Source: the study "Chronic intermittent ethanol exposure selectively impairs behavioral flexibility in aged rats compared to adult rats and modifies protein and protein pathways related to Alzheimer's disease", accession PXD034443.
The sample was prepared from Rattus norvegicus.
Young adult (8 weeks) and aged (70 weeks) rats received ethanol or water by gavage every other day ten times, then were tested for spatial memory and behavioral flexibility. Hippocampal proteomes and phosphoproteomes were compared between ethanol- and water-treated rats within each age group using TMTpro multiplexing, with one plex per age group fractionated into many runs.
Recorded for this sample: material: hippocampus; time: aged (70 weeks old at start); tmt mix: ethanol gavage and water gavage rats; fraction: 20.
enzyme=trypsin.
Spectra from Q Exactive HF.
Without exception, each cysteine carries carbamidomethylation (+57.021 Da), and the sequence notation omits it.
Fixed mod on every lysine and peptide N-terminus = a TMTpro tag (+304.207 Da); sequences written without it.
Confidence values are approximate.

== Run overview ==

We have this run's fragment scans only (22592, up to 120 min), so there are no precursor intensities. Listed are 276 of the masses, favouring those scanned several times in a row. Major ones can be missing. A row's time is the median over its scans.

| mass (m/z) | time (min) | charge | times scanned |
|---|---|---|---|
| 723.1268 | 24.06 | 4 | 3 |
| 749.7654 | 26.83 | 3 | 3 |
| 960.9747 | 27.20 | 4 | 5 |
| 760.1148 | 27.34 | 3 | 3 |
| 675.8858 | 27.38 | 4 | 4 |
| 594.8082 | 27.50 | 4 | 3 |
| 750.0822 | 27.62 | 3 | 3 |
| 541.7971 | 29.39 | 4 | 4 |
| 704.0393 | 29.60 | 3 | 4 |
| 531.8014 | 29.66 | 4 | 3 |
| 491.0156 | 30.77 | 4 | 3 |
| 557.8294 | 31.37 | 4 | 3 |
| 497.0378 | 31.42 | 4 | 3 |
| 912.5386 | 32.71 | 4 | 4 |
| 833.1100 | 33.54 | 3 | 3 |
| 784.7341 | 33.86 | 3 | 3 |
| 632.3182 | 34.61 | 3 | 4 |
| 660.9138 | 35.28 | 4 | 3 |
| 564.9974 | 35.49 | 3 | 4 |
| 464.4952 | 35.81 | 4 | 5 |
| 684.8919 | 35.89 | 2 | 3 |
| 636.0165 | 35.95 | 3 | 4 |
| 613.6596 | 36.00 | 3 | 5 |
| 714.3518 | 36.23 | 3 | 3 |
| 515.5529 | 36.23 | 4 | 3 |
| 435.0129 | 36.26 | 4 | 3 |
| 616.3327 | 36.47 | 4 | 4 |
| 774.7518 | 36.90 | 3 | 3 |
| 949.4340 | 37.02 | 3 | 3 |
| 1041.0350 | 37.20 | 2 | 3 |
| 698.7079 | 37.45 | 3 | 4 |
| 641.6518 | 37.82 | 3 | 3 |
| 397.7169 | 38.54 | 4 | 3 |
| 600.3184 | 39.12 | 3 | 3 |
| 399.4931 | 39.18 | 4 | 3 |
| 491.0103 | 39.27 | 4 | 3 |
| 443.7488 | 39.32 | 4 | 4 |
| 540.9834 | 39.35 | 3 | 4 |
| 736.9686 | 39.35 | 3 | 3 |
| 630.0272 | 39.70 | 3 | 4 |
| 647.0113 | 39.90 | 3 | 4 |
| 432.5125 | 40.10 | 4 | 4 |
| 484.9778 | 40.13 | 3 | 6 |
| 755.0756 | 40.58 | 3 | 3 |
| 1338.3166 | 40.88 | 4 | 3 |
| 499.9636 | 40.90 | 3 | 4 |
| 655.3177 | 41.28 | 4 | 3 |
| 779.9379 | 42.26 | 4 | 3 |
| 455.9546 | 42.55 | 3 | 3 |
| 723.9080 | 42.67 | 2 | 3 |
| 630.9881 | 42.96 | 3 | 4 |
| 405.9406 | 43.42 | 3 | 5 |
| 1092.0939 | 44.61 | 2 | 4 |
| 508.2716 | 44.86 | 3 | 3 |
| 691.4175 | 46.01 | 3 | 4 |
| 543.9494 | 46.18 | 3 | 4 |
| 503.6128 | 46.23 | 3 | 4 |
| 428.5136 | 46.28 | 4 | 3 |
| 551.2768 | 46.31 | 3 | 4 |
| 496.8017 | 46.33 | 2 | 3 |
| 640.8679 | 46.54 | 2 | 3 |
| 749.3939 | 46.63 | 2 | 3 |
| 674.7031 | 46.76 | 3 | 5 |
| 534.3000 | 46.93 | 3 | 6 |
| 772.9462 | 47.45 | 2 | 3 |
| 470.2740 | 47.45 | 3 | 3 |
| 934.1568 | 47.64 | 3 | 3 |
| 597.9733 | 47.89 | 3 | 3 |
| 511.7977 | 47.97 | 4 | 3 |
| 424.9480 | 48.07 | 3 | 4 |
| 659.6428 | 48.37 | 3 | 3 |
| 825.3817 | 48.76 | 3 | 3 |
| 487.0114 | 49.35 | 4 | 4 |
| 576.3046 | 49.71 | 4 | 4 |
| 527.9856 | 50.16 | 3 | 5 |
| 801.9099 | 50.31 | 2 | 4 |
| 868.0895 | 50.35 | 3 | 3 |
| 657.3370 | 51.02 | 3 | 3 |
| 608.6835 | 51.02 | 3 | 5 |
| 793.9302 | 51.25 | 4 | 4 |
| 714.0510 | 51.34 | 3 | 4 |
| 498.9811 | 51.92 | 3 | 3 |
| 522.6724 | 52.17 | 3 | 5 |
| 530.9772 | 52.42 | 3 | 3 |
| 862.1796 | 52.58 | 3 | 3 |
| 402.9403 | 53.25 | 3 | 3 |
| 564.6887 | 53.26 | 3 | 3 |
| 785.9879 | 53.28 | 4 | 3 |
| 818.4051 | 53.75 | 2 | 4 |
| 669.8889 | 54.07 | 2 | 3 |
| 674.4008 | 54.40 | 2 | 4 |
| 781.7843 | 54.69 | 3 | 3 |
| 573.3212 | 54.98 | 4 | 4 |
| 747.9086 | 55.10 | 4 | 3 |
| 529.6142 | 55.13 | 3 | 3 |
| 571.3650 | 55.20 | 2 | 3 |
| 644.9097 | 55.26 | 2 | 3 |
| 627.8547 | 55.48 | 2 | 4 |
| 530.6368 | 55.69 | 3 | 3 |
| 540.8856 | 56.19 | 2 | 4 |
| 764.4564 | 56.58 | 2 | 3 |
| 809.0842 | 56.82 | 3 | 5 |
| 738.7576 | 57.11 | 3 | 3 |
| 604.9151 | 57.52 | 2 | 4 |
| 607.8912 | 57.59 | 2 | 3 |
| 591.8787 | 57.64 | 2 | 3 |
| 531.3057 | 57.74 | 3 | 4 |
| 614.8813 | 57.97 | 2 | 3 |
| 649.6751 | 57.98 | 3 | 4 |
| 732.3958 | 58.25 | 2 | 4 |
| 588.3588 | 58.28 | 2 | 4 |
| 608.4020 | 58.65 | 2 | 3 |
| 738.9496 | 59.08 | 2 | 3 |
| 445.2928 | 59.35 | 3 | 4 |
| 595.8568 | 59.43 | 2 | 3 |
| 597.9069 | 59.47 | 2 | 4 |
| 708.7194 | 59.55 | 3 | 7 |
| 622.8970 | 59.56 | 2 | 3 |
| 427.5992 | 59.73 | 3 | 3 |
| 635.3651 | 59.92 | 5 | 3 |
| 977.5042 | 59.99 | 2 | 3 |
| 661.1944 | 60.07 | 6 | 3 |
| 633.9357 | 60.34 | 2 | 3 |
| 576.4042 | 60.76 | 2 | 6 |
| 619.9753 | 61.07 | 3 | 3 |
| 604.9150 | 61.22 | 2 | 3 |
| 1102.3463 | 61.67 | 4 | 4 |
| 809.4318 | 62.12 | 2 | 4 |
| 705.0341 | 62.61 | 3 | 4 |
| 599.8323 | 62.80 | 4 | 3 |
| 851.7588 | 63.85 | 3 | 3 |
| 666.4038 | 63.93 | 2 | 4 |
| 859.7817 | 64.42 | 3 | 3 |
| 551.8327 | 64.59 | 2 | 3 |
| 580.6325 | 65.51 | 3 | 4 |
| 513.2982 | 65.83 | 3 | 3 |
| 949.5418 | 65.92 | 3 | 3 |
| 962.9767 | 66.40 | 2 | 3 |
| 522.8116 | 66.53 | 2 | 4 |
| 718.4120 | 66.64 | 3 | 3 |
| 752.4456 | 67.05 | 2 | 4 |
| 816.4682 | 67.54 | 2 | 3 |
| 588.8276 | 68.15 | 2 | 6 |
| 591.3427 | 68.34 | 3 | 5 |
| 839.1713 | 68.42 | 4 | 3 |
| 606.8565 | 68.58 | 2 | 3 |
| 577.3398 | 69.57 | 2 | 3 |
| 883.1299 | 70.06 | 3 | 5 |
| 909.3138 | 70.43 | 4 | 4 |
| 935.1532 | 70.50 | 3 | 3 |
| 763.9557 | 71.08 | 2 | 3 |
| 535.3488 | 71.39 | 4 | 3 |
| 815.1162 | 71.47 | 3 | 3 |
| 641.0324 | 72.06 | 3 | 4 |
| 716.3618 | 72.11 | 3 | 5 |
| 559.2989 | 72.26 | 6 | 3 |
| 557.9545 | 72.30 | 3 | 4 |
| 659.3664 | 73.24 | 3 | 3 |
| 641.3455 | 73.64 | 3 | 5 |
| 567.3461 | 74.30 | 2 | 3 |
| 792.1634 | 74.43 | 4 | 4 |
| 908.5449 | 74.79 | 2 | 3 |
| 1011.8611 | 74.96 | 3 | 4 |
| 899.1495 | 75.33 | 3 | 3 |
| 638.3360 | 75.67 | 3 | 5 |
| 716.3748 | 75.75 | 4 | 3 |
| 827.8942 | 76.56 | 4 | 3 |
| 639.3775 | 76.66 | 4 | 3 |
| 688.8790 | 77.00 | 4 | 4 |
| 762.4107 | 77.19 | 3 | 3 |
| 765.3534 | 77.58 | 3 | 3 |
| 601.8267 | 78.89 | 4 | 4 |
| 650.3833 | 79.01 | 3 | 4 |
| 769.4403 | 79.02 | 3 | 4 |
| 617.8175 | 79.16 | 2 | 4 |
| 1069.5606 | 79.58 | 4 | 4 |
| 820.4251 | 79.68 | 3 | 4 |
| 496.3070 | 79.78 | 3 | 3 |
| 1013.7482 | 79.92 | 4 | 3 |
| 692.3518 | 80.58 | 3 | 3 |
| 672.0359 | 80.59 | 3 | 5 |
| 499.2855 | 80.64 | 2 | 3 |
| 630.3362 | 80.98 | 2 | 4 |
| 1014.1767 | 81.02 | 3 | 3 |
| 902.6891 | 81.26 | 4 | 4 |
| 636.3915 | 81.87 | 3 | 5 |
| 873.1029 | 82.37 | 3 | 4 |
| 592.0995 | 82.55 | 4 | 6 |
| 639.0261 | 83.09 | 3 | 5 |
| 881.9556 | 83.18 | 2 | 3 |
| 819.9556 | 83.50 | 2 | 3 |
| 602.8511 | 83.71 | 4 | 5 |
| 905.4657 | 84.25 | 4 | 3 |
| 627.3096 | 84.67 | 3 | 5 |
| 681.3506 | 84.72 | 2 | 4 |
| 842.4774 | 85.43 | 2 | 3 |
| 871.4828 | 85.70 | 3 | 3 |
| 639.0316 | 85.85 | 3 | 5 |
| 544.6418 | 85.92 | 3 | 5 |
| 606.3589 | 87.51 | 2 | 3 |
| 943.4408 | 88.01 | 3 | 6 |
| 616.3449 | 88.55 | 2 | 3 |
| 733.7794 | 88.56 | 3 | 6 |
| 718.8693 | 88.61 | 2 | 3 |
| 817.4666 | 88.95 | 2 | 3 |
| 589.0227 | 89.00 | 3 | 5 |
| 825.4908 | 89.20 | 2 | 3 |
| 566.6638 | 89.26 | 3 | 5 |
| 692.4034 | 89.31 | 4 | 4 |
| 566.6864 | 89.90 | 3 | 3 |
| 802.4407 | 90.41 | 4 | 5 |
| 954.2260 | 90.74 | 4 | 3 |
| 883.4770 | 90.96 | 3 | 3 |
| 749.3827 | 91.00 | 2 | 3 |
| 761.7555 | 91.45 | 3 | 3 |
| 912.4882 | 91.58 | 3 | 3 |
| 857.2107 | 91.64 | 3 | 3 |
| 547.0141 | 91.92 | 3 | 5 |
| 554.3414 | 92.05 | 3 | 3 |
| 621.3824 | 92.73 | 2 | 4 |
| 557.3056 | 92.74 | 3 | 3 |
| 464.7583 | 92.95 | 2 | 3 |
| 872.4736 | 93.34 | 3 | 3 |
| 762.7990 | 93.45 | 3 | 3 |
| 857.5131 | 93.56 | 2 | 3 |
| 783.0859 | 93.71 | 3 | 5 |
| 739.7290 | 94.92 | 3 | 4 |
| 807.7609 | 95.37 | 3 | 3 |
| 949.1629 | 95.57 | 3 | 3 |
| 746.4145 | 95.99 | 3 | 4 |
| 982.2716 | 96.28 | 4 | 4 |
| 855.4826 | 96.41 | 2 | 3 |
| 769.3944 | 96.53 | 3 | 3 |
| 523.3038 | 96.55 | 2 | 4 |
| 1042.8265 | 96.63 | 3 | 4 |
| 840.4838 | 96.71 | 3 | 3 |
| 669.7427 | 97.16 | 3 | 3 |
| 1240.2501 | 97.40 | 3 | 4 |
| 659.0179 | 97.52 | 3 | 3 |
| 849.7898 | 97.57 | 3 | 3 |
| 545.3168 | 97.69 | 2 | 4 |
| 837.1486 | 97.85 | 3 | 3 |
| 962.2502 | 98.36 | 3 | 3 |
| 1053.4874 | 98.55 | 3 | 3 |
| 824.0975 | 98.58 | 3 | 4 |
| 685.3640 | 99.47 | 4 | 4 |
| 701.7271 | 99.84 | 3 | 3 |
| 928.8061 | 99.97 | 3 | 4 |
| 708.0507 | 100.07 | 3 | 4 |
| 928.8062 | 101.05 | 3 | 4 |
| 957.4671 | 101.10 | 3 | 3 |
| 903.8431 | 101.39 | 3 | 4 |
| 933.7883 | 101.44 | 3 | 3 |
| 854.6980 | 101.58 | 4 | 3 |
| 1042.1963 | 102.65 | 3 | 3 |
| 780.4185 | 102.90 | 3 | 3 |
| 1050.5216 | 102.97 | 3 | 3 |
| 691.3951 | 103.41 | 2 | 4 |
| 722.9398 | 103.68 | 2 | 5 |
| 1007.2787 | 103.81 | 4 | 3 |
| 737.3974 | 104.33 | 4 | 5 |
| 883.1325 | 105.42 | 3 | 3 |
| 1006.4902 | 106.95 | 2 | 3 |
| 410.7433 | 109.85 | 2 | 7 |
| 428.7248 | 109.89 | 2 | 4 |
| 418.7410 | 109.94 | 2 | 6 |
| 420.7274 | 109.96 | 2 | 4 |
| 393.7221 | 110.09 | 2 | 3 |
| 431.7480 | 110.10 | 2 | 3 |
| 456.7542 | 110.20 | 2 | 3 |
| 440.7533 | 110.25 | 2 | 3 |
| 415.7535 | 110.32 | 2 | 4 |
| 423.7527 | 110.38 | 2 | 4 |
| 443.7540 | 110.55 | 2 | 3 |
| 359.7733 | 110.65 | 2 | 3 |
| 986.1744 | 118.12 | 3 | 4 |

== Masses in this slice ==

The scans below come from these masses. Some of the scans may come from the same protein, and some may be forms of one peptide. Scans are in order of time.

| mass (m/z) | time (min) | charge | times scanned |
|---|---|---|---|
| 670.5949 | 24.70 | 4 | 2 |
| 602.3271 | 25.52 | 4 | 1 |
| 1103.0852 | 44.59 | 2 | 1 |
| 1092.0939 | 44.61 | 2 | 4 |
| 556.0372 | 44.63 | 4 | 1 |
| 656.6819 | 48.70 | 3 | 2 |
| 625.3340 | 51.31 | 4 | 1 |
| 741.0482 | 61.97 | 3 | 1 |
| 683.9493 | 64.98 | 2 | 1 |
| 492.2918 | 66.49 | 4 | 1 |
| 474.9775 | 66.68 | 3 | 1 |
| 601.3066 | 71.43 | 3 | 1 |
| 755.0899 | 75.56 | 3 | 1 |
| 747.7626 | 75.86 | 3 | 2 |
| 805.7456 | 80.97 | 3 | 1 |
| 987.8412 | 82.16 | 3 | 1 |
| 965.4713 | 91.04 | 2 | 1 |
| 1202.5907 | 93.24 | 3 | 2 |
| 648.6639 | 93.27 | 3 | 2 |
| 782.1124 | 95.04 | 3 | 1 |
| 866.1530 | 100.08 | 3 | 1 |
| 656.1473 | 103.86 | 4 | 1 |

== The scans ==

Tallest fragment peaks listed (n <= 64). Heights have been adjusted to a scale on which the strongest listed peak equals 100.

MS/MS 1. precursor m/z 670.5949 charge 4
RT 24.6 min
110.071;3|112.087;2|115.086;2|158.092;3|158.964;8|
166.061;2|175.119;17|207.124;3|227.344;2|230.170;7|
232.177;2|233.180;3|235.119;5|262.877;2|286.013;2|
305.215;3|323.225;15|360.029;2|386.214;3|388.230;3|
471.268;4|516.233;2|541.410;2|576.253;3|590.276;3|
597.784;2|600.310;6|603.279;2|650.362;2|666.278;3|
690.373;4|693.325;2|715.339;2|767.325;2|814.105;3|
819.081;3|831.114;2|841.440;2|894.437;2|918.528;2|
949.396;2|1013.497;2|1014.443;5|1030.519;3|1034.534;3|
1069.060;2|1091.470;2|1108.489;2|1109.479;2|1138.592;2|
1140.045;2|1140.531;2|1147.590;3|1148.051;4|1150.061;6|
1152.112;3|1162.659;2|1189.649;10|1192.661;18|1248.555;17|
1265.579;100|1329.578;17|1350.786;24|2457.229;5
Match: QQELKDPHCRDEM[Oxidation]AAAR
Chance of being right: 0.90
Explained peaks:
110.071: Imm-H
112.087: Imm-R-17
158.092: y1-17
175.119: y1
305.215: tag ion
388.230: y4
471.268: y5-64
600.310: y6-64
690.373: b3
715.339: y7-64
1265.579: y11-64
1329.578: y11
1350.786: b6

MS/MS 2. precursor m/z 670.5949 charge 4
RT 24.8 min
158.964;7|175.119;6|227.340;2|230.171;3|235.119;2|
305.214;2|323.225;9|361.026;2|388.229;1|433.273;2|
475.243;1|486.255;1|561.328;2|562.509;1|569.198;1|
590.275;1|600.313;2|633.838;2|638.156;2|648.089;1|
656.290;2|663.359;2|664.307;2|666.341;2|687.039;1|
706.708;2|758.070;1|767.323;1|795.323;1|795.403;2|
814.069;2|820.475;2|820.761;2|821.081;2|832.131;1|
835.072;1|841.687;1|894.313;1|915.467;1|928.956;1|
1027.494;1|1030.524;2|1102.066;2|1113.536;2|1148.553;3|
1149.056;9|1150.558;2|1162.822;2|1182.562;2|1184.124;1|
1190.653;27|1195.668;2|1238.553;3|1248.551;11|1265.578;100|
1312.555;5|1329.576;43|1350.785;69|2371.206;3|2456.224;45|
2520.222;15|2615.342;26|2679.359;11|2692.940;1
Same precursor as scan 1 and at about the same time. The peaks in common include scan 1's b6, y1, y4 and y11.
Match: QQELKDPHCRDEM[Oxidation]AAAR
Chance of being right: 0.90
Explained peaks:
175.119: y1
305.214: tag ion
388.229: y4
433.273: b1
561.328: b2
600.313: y6-64
656.290: y11-18^2
664.307: y6
666.341: precursor-17^4
795.323: internal PHCRDE
1265.578: y11-64
1312.555: y11-17
1329.576: y11
1350.785: b6
2679.359: precursor

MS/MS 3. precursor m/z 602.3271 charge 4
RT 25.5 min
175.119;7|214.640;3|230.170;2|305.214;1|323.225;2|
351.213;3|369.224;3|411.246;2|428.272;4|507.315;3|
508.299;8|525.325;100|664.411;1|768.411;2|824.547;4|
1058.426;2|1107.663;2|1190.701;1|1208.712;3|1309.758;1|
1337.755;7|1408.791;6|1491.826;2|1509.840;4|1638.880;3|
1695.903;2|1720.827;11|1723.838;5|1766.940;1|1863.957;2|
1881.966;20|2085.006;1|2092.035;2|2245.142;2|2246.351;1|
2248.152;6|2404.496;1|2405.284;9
Match: SKPEGTEATEGADPPRR
Chance of being right: 0.99
Explained peaks:
175.119: y1
214.640: y3^2
305.214: tag ion
351.213: internal PPR
411.246: y3-17
428.272: y3
507.315: y4-18
508.299: y4-17
525.325: y4
768.411: y7
824.547: b2
1107.663: b5
1190.701: b6-18
1208.712: b6
1309.758: a7
1337.755: b7
1408.791: b8
1491.826: b9-18
1509.840: b9
1638.880: b10
1695.903: b11
1766.940: b12
1863.957: b13-18
1881.966: b13

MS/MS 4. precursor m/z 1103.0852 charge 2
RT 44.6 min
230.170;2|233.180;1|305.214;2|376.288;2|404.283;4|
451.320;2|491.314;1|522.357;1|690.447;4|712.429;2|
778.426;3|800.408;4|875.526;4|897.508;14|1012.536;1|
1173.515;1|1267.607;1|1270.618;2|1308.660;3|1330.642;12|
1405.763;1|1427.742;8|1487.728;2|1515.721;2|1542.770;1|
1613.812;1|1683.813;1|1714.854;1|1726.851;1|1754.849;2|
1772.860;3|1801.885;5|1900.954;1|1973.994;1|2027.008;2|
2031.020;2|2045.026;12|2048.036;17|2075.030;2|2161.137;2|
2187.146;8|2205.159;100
Match: VSTADSTQVDGGAPAAK plus a sodium ion in place of a proton (+21.982 Da), site not determined
Chance of being right: 0.90
Explained peaks:
305.214: tag ion
376.288: a1
404.283: b1
451.320: y1
491.314: b2
522.357: y2
690.447: y4
778.426: b5
875.526: y7
1012.536: y8
1330.642: b10
1427.742: y12
1487.728: a13
1515.721: b13
1542.770: y13
1613.812: y14
1683.813: b15
1714.854: y15
1726.851: a16
1754.849: b16
1801.885: y16
2205.159: precursor

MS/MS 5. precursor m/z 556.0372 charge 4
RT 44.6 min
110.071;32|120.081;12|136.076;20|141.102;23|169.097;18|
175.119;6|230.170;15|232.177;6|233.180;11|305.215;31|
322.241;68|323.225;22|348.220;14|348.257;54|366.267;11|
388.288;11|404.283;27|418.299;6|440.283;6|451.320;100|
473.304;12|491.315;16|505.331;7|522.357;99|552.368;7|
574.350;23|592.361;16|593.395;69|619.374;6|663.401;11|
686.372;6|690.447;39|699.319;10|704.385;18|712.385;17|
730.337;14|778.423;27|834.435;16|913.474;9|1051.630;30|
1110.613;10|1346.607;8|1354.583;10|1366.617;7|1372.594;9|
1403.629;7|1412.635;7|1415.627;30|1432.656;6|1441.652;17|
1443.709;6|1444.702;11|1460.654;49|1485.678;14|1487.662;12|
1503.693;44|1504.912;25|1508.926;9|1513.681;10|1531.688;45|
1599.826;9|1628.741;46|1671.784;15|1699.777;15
Against scan 4, this peptide measures about 15.96 Da heavier. Shared peaks include scan 4's b1, b2, b5, y1, y2 and y4. Moved by the same mass: that scan's b10 to 1346.607, b13 to 1531.688, b15 to 1699.777, y12 to 1443.709.
Match: VSTADSTQVDGGAPAAK + a calcium ion in place of two protons (+37.947 Da) (site open)
Chance of being right: 0.90
Explained peaks:
141.102: internal AP-28
169.097: internal AP
305.215: tag ion
404.283: b1
451.320: y1
473.304: b2-18
491.315: b2
505.331: y2-17
522.357: y2
574.350: b3-18
592.361: b3
593.395: y3
663.401: b4
690.447: y4
778.423: b5
1346.607: b10
1403.629: b11
1432.656: a12
1443.709: y12
1444.702: y12 iso1
1460.654: b12
1503.693: a13
1513.681: b13-18
1531.688: b13
1628.741: b14
1671.784: a15
1699.777: b15

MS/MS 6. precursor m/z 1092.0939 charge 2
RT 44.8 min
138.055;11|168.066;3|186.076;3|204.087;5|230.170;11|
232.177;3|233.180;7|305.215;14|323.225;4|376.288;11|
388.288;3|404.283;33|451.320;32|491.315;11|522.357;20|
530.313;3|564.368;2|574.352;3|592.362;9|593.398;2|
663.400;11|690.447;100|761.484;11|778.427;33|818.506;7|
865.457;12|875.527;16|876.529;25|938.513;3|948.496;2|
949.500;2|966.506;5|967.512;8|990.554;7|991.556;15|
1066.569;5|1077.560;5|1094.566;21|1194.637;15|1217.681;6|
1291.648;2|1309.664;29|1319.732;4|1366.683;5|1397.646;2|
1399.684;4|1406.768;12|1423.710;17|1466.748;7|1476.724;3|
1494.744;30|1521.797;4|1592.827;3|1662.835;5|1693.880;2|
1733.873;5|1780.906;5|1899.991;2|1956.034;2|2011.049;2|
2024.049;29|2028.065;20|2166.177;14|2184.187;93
Relative to scan 4, this peptide measures about 21.98 Da lighter. Recurring here: scan 4's b1, b2, b5, y1, y2, y4 and y7. Shifted by that mass: scan 4's y8 to 990.554.
Match: VSTADSTQVDGGAPAAK
Chance of being right: 0.99
Explained peaks:
305.215: tag ion
376.288: a1
404.283: b1
451.320: y1
491.315: b2
522.357: y2
564.368: a3
574.352: b3-18
592.362: b3
593.398: y3
663.400: b4
690.447: y4
761.484: y5
778.427: b5
818.506: y6
865.457: b6
875.527: y7
938.513: a7
948.496: b7-18
949.500: b7-18 iso1
966.506: b7
990.554: y8
1066.569: a8
1094.566: b8
1217.681: y10
1476.724: b13-17

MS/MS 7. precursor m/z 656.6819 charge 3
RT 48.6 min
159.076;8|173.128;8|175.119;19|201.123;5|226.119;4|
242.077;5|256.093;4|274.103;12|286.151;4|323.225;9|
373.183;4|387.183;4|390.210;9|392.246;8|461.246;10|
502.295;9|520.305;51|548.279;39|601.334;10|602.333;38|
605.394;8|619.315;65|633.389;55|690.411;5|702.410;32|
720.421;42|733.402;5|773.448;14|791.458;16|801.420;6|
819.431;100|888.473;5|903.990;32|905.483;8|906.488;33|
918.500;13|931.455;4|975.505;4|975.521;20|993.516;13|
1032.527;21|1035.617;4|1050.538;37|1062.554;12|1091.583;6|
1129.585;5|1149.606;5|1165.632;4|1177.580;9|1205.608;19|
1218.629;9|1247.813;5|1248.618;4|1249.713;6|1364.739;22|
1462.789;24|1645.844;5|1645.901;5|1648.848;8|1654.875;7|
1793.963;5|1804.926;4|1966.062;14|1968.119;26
Match: SQISADSGVSLASASQR
Chance of being right: 0.99
Explained peaks:
159.076: internal SA
173.128: internal IS-28
175.119: y1
201.123: internal IS
256.093: internal SAD-18
274.103: internal SAD
286.151: y2-17
373.183: y3-17
390.210: y3
392.246: b1
461.246: y4
502.295: b2-18
520.305: b2
548.279: y5
605.394: a3
619.315: y6
633.389: b3
702.410: b4-18
720.421: b4
773.448: b5-18
791.458: b5
801.420: y8-18
819.431: y8
888.473: b6-18
906.488: b6
918.500: y9
975.505: b7-18
975.521: y10
993.516: b7
1032.527: b8-18
1050.538: b8
1062.554: y11
1149.606: b9
1177.580: y12
1218.629: b10-18
1248.618: y13
1648.848: b15-17

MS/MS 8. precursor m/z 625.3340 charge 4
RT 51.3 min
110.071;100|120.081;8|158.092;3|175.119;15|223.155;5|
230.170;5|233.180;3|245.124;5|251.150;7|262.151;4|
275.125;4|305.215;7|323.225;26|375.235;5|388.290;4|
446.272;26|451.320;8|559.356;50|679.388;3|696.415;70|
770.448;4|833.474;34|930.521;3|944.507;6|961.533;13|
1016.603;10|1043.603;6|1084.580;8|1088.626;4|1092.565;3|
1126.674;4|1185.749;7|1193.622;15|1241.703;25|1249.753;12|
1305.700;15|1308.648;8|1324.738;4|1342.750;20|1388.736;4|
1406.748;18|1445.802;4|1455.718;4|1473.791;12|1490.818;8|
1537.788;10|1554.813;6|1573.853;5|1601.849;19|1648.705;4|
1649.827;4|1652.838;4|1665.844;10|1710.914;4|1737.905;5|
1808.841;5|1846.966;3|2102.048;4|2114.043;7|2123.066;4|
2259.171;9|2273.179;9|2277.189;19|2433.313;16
Match: none found

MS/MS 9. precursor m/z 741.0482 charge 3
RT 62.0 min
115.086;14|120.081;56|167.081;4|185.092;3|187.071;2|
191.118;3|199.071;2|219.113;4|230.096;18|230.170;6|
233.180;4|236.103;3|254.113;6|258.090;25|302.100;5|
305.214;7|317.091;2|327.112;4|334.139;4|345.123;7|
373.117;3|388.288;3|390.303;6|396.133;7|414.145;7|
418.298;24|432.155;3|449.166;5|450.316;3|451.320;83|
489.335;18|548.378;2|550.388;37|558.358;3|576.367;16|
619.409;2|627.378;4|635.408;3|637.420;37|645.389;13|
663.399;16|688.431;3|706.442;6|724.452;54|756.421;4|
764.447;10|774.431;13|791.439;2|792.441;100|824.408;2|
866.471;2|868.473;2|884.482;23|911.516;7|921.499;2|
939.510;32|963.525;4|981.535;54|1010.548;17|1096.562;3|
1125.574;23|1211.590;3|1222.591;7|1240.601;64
Match: IASSEFADDPCSSVK
Chance of being right: 0.99
Explained peaks:
120.081: Imm-F
187.071: internal AD
191.118: internal FA-28
219.113: internal FA
230.096: internal PC-28
258.090: internal PC
302.100: internal ADD
305.214: tag ion
327.112: internal PCS-18
334.139: internal FAD
345.123: internal PCS
373.117: internal DPC
390.303: a1
418.298: b1
432.155: internal PCSS
449.166: internal FADD
451.320: y1
489.335: b2
548.378: a3
550.388: y2
558.358: b3-18
576.367: b3
619.409: y3-18
635.408: a4
637.420: y3
645.389: b4-18
663.399: b4
706.442: y4-18
724.452: y4
764.447: a5
774.431: b5-18
792.441: b5
866.471: y5-18
884.482: y5
911.516: a6
921.499: b6-18
939.510: b6
963.525: y6-18
981.535: y6
1010.548: b7
1096.562: y7
1125.574: b8
1211.590: y8
1222.591: b9-18
1240.601: b9

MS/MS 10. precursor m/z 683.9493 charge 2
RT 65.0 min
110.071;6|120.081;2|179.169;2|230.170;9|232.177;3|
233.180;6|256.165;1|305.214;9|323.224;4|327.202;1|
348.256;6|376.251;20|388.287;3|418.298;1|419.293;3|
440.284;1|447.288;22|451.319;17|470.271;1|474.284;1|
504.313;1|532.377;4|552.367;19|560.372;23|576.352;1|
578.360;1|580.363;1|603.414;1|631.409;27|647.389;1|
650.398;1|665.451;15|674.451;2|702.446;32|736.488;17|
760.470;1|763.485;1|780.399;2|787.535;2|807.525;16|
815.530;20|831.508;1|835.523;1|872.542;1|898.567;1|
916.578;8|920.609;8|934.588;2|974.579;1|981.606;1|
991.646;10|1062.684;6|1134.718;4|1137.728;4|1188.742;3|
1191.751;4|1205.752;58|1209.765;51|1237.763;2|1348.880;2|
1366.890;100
Match: AALAALTK
Chance of being right: 0.99
Explained peaks:
256.165: internal ALA
305.214: tag ion
327.202: internal ALAA
348.256: a1
376.251: b1
419.293: a2
447.288: b2
451.319: y1
532.377: a3
552.367: y2
560.372: b3
603.414: a4
631.409: b4
665.451: y3
674.451: a5
702.446: b5
736.488: y4
787.535: a6
807.525: y5
815.530: b6
898.567: b7-18
916.578: b7
920.609: y6
991.646: y7
1366.890: precursor

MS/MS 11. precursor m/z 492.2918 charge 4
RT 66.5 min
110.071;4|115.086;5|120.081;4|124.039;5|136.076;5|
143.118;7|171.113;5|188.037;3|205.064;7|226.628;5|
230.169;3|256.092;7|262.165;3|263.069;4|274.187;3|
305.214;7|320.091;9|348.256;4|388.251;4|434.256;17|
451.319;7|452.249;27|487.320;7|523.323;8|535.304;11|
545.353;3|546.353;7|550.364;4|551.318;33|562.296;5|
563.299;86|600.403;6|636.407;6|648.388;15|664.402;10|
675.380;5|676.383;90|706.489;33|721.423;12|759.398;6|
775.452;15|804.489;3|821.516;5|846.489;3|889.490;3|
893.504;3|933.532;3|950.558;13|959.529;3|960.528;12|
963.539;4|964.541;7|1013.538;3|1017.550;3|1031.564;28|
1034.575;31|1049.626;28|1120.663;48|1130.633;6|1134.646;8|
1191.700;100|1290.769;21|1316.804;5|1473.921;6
Match: EELVAAVEDVRK
Chance of being right: 0.99
Explained peaks:
143.118: internal VA-28
171.113: internal VA
305.214: tag ion
434.256: b1
451.319: y1
535.304: a2
563.299: b2
648.388: a3
676.383: b3
706.489: y3
775.452: b4
804.489: y4-17
821.516: y4
846.489: b5
933.532: y5-17
950.558: y5
1049.626: y6
1120.663: y7
1191.700: y8
1290.769: y9

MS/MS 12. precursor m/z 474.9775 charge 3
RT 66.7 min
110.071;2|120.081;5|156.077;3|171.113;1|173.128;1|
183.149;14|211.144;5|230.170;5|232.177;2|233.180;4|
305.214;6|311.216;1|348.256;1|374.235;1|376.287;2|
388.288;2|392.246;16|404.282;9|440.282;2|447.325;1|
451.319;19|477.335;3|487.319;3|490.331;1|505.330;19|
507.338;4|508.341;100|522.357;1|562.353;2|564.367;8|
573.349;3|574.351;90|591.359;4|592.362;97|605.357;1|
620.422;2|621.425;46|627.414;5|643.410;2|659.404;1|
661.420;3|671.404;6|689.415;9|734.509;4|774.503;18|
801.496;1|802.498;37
Match: SLSPIIGK
Chance of being right: 0.99
Explained peaks:
171.113: internal IG
183.149: internal PI-28
211.144: internal PI
305.214: tag ion
311.216: y3^2
392.246: b1
451.319: y1
477.335: a2
487.319: b2-18
490.331: y2-18
505.330: b2
507.338: y7-18^2
508.341: y2
564.367: a3
574.351: b3-18
592.362: b3
621.425: y3
661.420: a4
671.404: b4-18
689.415: b4
734.509: y4
774.503: a5
802.498: b5

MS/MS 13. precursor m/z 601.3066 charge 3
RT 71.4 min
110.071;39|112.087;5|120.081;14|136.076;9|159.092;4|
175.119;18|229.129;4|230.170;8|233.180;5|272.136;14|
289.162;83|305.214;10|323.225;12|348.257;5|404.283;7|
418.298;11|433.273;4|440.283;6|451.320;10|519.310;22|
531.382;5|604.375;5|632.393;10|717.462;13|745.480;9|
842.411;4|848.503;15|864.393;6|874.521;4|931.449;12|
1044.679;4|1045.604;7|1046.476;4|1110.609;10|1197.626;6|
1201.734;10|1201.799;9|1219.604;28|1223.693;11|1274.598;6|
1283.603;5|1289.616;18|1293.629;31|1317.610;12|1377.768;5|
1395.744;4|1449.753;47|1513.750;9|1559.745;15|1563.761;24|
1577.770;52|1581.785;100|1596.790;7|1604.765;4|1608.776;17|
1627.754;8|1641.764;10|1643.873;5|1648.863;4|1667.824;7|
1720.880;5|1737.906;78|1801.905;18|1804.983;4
Match: VDILENQLM[Oxidation]DNR, carrying a sodium ion in place of a proton (+21.982 Da) at an undetermined site
Chance of being right: 0.90
Explained peaks:
112.087: Imm-R-17
175.119: y1
272.136: y2-17
289.162: y2
305.214: tag ion
404.283: b1
519.310: b2
632.393: b3
745.480: b4
842.411: y7-64
1219.604: y10-64
1283.603: y10
1449.753: b10-64
1513.750: b10
1801.905: precursor

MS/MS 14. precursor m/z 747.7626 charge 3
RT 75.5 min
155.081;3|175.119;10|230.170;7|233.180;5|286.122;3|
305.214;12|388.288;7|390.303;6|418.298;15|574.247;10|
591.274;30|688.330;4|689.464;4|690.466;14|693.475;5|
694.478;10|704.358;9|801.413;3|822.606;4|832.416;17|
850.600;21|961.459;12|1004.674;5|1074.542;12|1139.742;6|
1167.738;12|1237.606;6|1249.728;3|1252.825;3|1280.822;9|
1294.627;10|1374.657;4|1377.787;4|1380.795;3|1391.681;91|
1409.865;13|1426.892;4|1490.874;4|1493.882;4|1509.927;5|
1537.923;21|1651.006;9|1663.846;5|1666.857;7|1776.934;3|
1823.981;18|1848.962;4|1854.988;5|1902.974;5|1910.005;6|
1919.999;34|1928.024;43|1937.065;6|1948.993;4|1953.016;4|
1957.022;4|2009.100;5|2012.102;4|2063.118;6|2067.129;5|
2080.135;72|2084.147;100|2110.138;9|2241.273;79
Match: LKPGYLEQLPGMMR
Chance of being right: 0.99
Explained peaks:
155.081: internal PG
175.119: y1
286.122: internal PGM
305.214: tag ion
390.303: a1
418.298: b1
574.247: y5-17
591.274: y5
688.330: internal PGYLEQ
704.358: y6
822.606: a2
832.416: y7
850.600: b2
961.459: y8
1004.674: b4
1074.542: y9
1139.742: a5
1167.738: b5
1237.606: y10
1252.825: a6
1280.822: b6
1294.627: y11
1374.657: y12-17
1391.681: y12
1409.865: b7
1509.927: a8
1537.923: b8
1651.006: b9
1823.981: y13
2241.273: precursor

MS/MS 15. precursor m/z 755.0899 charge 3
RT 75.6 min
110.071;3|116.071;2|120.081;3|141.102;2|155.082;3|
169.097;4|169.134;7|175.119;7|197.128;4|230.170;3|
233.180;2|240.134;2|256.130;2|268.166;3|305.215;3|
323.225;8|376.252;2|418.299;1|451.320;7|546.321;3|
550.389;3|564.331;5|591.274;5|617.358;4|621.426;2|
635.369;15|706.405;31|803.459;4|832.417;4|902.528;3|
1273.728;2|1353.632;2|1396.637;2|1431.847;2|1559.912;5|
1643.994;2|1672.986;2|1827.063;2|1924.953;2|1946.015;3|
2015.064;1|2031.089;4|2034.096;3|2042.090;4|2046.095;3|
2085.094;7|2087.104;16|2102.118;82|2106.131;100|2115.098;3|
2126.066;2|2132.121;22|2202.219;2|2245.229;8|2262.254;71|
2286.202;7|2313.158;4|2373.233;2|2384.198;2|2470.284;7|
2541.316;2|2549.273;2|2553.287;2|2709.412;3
Match: LKPGYLEQLPGMMR plus a sodium ion in place of a proton (+21.982 Da), site not determined
Chance of being right: 0.40
Other candidates: another sequence or form [0.60]
Explained peaks:
175.119: y1
305.215: tag ion
418.299: b1
591.274: y5
832.417: y7
1396.637: y12-17
1431.847: b7
1559.912: b8
1672.986: b9
1827.063: b11

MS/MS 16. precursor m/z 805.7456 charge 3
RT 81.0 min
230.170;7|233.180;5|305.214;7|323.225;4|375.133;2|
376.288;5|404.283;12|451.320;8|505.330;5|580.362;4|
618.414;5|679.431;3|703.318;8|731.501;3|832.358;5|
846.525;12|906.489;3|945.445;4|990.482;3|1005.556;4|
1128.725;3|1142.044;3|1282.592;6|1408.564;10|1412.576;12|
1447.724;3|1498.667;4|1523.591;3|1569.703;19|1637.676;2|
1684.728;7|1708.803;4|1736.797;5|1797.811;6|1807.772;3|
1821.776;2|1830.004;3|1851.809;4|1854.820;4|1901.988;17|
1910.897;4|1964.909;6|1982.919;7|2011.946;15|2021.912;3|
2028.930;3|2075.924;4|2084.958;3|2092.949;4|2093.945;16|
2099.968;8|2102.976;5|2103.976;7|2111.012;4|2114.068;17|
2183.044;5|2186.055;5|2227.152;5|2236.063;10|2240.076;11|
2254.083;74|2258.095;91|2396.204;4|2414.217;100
Match: VTLLDASEYECEVEK plus a sodium ion in place of a proton (+21.982 Da), site not determined
Chance of being right: 0.90
Explained peaks:
305.214: tag ion
376.288: a1
404.283: b1
451.320: y1
505.330: b2
580.362: y2
618.414: b3
679.431: y3
731.501: b4
846.525: b5
1282.592: y7
1447.724: b10
1498.667: y9
1569.703: y10
1684.728: y11
1708.803: a12
1736.797: b12
1797.811: y12
1910.897: y13
1964.909: b14
2011.946: y14

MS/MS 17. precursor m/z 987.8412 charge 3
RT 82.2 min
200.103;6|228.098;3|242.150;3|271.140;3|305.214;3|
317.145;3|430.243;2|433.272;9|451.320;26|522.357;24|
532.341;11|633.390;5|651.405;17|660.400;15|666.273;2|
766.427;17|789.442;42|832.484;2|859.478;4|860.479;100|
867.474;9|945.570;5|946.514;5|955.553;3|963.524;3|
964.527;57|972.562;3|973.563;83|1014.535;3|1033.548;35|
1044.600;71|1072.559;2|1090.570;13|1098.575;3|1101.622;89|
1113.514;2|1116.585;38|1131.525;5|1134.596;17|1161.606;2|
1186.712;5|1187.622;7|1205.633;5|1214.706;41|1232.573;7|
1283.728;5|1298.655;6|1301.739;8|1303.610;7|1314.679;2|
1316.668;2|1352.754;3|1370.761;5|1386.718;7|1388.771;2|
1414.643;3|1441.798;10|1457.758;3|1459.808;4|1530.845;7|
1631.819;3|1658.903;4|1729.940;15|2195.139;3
Match: QVQEAIAGISSAAQATS[Phospho]PTDEAK
Chance of being right: 0.99
Explained peaks:
200.103: internal AQ
242.150: internal IAG
271.140: internal AAQ
305.214: tag ion
317.145: internal SSAA
433.272: b1
451.320: y1
522.357: y2
532.341: b2
633.390: y3-18
651.405: y3
660.400: b3
766.427: y4
789.442: b4
832.484: a5
860.479: b5
867.474: y5
945.570: a6
946.514: y6-18
955.553: b6-18
964.527: y6
973.563: b6
1033.548: y7-98
1044.600: b7
1101.622: b8
1113.514: y7-18
1131.525: y7
1134.596: y8-98
1186.712: a9
1205.633: y9-98
1214.706: b9
1232.573: y8
1283.728: b10-18
1301.739: b10
1303.610: y9
1370.761: b11-18
1388.771: b11
1414.643: y10-17
1441.798: b12-18
1459.808: b12
1530.845: b13
1658.903: b14
1729.940: b15

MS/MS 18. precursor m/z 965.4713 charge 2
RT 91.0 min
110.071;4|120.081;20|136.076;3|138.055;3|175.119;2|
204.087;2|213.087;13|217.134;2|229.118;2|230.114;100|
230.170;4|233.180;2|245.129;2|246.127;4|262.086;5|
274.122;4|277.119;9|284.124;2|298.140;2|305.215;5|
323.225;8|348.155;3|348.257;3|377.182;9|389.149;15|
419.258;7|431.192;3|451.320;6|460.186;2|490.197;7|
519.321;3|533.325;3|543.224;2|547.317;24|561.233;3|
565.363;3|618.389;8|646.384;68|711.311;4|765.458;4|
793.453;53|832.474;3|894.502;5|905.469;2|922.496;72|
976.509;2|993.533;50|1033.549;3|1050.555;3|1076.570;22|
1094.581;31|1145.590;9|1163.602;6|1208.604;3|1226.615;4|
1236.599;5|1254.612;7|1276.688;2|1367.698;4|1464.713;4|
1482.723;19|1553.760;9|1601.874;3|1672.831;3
Match: NQVFEATCLDAFPN
Chance of being right: 0.99
Explained peaks:
120.081: Imm-F
213.087: y2-17
217.134: internal FP-28
229.118: internal LD
230.114: y2
245.129: internal FP
246.127: internal CL-28
262.086: internal TC
274.122: internal CL
277.119: internal FE
305.215: tag ion
348.155: internal FEA
377.182: y3
389.149: internal CLD
419.258: b1
431.192: y4-17
460.186: internal CLDA
490.197: internal TCLD
519.321: a2
547.317: b2
618.389: a3
646.384: b3
765.458: a4
793.453: b4
894.502: a5
905.469: b5-17
922.496: b5
976.509: b6-17
993.533: b6
1076.570: b7-18
1094.581: b7
1226.615: a8
1236.599: b8-18
1254.612: b8
1367.698: b9
1464.713: b10-18
1482.723: b10
1553.760: b11

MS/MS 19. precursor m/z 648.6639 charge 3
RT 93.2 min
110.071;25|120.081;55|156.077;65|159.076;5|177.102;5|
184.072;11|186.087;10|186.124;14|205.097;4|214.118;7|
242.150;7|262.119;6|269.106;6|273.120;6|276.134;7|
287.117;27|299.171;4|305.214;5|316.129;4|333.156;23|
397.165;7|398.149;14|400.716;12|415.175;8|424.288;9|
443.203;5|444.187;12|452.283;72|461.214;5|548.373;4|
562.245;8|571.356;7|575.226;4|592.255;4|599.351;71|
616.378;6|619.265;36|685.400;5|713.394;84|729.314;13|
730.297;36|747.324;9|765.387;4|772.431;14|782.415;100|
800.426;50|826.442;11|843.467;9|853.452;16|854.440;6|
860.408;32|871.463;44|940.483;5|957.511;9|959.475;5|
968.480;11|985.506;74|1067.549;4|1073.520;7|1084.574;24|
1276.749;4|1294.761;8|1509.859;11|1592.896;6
Match: FFNSANVLQGFQMH
Chance of being right: 0.99
Explained peaks:
110.071: Imm-H
120.081: Imm-F
156.077: y1
159.076: internal SA
177.102: internal GF-28
186.087: internal AN
186.124: internal NV-28
205.097: internal GF
214.118: internal NV
242.150: internal LQ
262.119: internal FN
269.106: y2-18
273.120: internal NSA
276.134: internal FQ
287.117: y2
299.171: internal LQG
305.214: tag ion
333.156: internal QGF
397.165: y3-18
398.149: y3-17
415.175: y3
424.288: a1
452.283: b1
461.214: internal QGFQ
562.245: y4
571.356: a2
599.351: b2
619.265: y5
685.400: a3
713.394: b3
730.297: y6-17
747.324: y6
772.431: a4
782.415: b4-18
800.426: b4
843.467: a5
853.452: b5-18
854.440: b5-17
860.408: y7
871.463: b5
957.511: a6
959.475: y8
968.480: b6-17
985.506: b6
1067.549: b7-17
1073.520: y9
1084.574: b7

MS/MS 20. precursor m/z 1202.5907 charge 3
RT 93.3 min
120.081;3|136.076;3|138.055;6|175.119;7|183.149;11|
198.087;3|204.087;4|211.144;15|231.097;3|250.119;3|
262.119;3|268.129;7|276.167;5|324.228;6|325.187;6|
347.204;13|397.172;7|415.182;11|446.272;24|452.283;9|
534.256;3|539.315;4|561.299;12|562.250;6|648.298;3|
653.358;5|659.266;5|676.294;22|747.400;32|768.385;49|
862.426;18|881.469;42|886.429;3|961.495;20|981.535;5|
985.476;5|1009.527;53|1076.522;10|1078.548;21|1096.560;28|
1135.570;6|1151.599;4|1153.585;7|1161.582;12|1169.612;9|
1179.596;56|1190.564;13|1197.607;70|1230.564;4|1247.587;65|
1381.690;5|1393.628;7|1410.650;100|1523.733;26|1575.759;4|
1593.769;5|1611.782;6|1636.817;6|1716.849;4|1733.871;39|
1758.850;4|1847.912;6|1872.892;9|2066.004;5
Match: FSNDLQSTPSTEFNPLIYGNDVDSVDVATR
Chance of being right: 0.99
Explained peaks:
120.081: Imm-F
136.076: Imm-Y
175.119: y1
183.149: internal PL-28
211.144: internal PL
231.097: internal TE
262.119: internal FN
276.167: y2
324.228: internal PLI
325.187: internal NPL
347.204: y3
415.182: internal PSTE
446.272: y4
452.283: b1
539.315: b2
561.299: y5
562.250: internal PSTEF
653.358: b3
676.294: internal PSTEFN
747.400: y7
768.385: b4
862.426: y8
881.469: b5
961.495: y9
981.535: a6
1009.527: b6
1076.522: y10
1078.548: b7-18
1096.560: b7
1169.612: a8
1179.596: b8-18
1190.564: y11
1197.607: b8
1230.564: y12-17
1247.587: y12
1381.690: b10
1393.628: y13-17
1410.650: y13
1523.733: y14
1593.769: b12-18
1611.782: b12
1636.817: y15
1716.849: y16-17
1733.871: y16
1758.850: b13
1847.912: y17
1872.892: b14
2066.004: b16-17

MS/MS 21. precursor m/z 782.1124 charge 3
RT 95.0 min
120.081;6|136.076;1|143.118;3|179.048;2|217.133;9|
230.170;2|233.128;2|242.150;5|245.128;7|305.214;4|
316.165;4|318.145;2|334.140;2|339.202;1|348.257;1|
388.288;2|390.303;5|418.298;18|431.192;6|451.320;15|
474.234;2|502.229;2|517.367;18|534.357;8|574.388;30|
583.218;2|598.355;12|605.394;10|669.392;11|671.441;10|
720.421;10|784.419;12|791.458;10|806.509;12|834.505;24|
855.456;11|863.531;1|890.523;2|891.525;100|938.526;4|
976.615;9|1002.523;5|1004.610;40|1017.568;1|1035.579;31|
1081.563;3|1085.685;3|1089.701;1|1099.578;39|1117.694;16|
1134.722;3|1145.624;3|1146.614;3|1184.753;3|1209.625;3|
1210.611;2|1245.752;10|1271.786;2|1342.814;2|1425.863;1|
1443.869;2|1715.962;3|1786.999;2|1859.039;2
Match: IVGPYGILQPFADAM[Oxidation]K
Chance of being right: 0.99
Explained peaks:
120.081: Imm-F
136.076: Imm-Y
217.133: internal PF-28
242.150: internal LQ
245.128: internal PF
305.214: tag ion
316.165: internal PFA
318.145: internal GPY
334.140: internal FAD
339.202: internal LQP
390.303: a1
418.298: b1
431.192: internal PFAD
451.320: y1
502.229: internal PFADA
517.367: b2
534.357: y2-64
574.388: b3
598.355: y2
605.394: y3-64
669.392: y3
671.441: b4
720.421: y4-64
784.419: y4
791.458: y5-64
806.509: a5
834.505: b5
855.456: y5
863.531: a6
891.525: b6
938.526: y6-64
976.615: a7
1002.523: y6
1004.610: b7
1035.579: y7-64
1081.563: y7-18
1089.701: a8
1099.578: y7
1117.694: b8
1209.625: y8-18
1210.611: y8-17
1245.752: b9
1342.814: b10

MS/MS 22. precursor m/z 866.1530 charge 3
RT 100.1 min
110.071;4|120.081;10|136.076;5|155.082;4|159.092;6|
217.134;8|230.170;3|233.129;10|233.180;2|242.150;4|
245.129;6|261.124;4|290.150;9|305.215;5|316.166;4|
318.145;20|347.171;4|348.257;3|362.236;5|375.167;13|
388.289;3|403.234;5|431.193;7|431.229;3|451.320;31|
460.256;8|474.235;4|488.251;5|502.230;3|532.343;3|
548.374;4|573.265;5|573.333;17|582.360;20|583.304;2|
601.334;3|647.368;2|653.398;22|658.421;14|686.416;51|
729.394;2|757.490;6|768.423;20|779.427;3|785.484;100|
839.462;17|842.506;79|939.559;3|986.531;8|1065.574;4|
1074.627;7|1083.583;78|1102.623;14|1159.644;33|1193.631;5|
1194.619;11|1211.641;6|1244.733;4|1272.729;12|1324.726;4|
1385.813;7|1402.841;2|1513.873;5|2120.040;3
Match: GPNIVGPYGILQPFADAMK
Chance of being right: 0.99
Explained peaks:
120.081: Imm-F
136.076: Imm-Y
155.082: internal GP
217.134: internal PF-28
233.129: internal PY-28
242.150: internal LQ
245.129: internal PF
261.124: internal PY
305.215: tag ion
316.166: internal PFA
318.145: internal GPY
362.236: b1
375.167: internal GPYG
431.193: internal PFAD
431.229: internal PYGI
451.320: y1
502.230: internal PFADA
573.333: b3
582.360: y2
653.398: y3
658.421: a4
686.416: b4
757.490: a5
768.423: y4
785.484: b5
839.462: y5
842.506: b6
939.559: b7
986.531: y6
1065.574: y7-18
1074.627: a8
1083.583: y7
1102.623: b8
1159.644: b9
1193.631: y8-18
1194.619: y8-17
1211.641: y8
1244.733: a10
1272.729: b10
1324.726: y9
1385.813: b11
1513.873: b12

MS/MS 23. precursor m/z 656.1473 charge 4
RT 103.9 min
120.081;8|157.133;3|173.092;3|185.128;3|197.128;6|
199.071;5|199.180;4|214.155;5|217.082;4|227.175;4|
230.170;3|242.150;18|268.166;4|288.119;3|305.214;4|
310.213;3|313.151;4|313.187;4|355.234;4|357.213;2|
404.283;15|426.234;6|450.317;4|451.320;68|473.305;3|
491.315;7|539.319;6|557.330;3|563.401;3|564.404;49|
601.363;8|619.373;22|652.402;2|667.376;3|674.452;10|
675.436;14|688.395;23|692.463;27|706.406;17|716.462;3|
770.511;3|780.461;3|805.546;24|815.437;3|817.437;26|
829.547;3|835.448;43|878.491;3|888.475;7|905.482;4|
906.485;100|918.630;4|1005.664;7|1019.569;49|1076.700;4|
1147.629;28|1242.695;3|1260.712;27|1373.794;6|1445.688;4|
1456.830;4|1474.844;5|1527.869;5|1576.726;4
Match: VSQSEALQILTAASILQIK
Chance of being right: 0.99
Explained peaks:
157.133: internal AL-28
173.092: internal TA
185.128: internal AL
199.071: internal SE-18
199.180: internal IL-28
214.155: internal LQ-28
217.082: internal SE
227.175: internal IL
242.150: internal LQ
288.119: internal SEA
305.214: tag ion
313.187: internal ALQ
355.234: internal LQI
357.213: internal LTAA
404.283: b1
451.320: y1
473.305: b2-18
491.315: b2
564.404: y2
601.363: b3-18
619.373: b3
674.452: y3-18
675.436: y3-17
688.395: b4-18
692.463: y3
706.406: b4
805.546: y4
817.437: b5-18
835.448: b5
878.491: a6
888.475: b6-18
906.485: b6
918.630: y5
1005.664: y6
1019.569: b7
1076.700: y7
1147.629: b8
1242.695: b9-18
1260.712: b9
1373.794: b10
1456.830: b11-18
1474.844: b11
1527.869: b12-18

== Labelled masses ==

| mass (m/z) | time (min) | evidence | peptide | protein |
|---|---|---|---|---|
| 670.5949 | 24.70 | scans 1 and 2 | QQELKDPHCRDEM[Oxidation]AAAR | Ctnna2 |
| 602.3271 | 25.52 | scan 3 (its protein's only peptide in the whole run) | SKPEGTEATEGADPPRR | Cacna1b (rests on one peptide) |
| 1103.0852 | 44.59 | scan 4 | VSTADSTQVDGGAPAAK with a sodium ion in place of a proton (+21.982 Da); the site is not settled | Epb41l1 |
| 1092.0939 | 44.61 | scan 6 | VSTADSTQVDGGAPAAK | Epb41l1 |
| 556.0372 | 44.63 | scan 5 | VSTADSTQVDGGAPAAK + a calcium ion in place of two protons (+37.947 Da) (site open) | Epb41l1 |
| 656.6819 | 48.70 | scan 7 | SQISADSGVSLASASQR | Madd |
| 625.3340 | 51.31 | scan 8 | unknown | - |
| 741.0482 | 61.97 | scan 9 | IASSEFADDPCSSVK | Ctnna2 |
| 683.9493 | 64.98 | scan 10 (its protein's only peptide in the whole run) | AALAALTK | Sec23ip (rests on one peptide) |
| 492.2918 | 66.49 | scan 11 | EELVAAVEDVRK | Ctnna2 |
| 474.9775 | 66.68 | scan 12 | SLSPIIGK | Epb41l1 |
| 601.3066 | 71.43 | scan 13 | VDILENQLM[Oxidation]DNR with a sodium ion in place of a proton (+21.982 Da) (unlocalised) | Gstm7 |
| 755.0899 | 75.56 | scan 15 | LKPGYLEQLPGMMR and a sodium ion in place of a proton (+21.982 Da), position not fixed by the fragments (only a guess) | Gstm7, if the peptide is right |
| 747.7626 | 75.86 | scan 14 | LKPGYLEQLPGMMR | Gstm7 |
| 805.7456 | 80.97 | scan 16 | VTLLDASEYECEVEK, carrying a sodium ion in place of a proton (+21.982 Da) at an undetermined site | Epb41l1 |
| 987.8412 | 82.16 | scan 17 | QVQEAIAGISSAAQATS[Phospho]PTDEAK | Ctnna2 |
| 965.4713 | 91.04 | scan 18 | NQVFEATCLDAFPN | Gstm7 |
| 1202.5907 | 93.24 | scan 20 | FSNDLQSTPSTEFNPLIYGNDVDSVDVATR | Madd |
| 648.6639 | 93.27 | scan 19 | FFNSANVLQGFQMH | Madd |
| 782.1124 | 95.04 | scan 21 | IVGPYGILQPFADAM[Oxidation]K | Mt-nd1 |
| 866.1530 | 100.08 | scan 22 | GPNIVGPYGILQPFADAMK | Mt-nd1 |
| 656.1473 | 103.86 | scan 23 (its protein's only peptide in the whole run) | VSQSEALQILTAASILQIK | Zbtb20 (rests on one peptide) |

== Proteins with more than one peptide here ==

- Scans 1, 2, 9, 11 and 17: 4 peptides of Catenin alpha-2 (Ctnna2, A0ABK0LFY4). These scans cover residues 100-111, 118-132, 207-223 and 259-281 of its 966 residues.
- Scans 4, 5, 6, 12 and 16: 3 peptides of Band 4.1-like protein 1 (Epb41l1, Q9WTP0). These scans cover residues 101-115, 720-736 and 780-787 of its 879 residues.
- Scans 7, 19 and 20: 3 peptides of MAP kinase-activating death domain protein (Madd, O08873). These scans cover residues 460-489, 495-508 and 1118-1134 of its 1602 residues.
- Scans 13, 14 and 18: 3 peptides of Glutathione S-transferase Mu 7 (Gstm7, P08009). These scans cover residues 97-108, 123-136 and 167-180 of its 218 residues. Scan 15 may belong here too.
- Scans 21 and 22: 2 peptides of NADH-ubiquinone oxidoreductase chain 1 (Mt-nd1, P03889). These scans cover residues 36-54 of its 318 residues.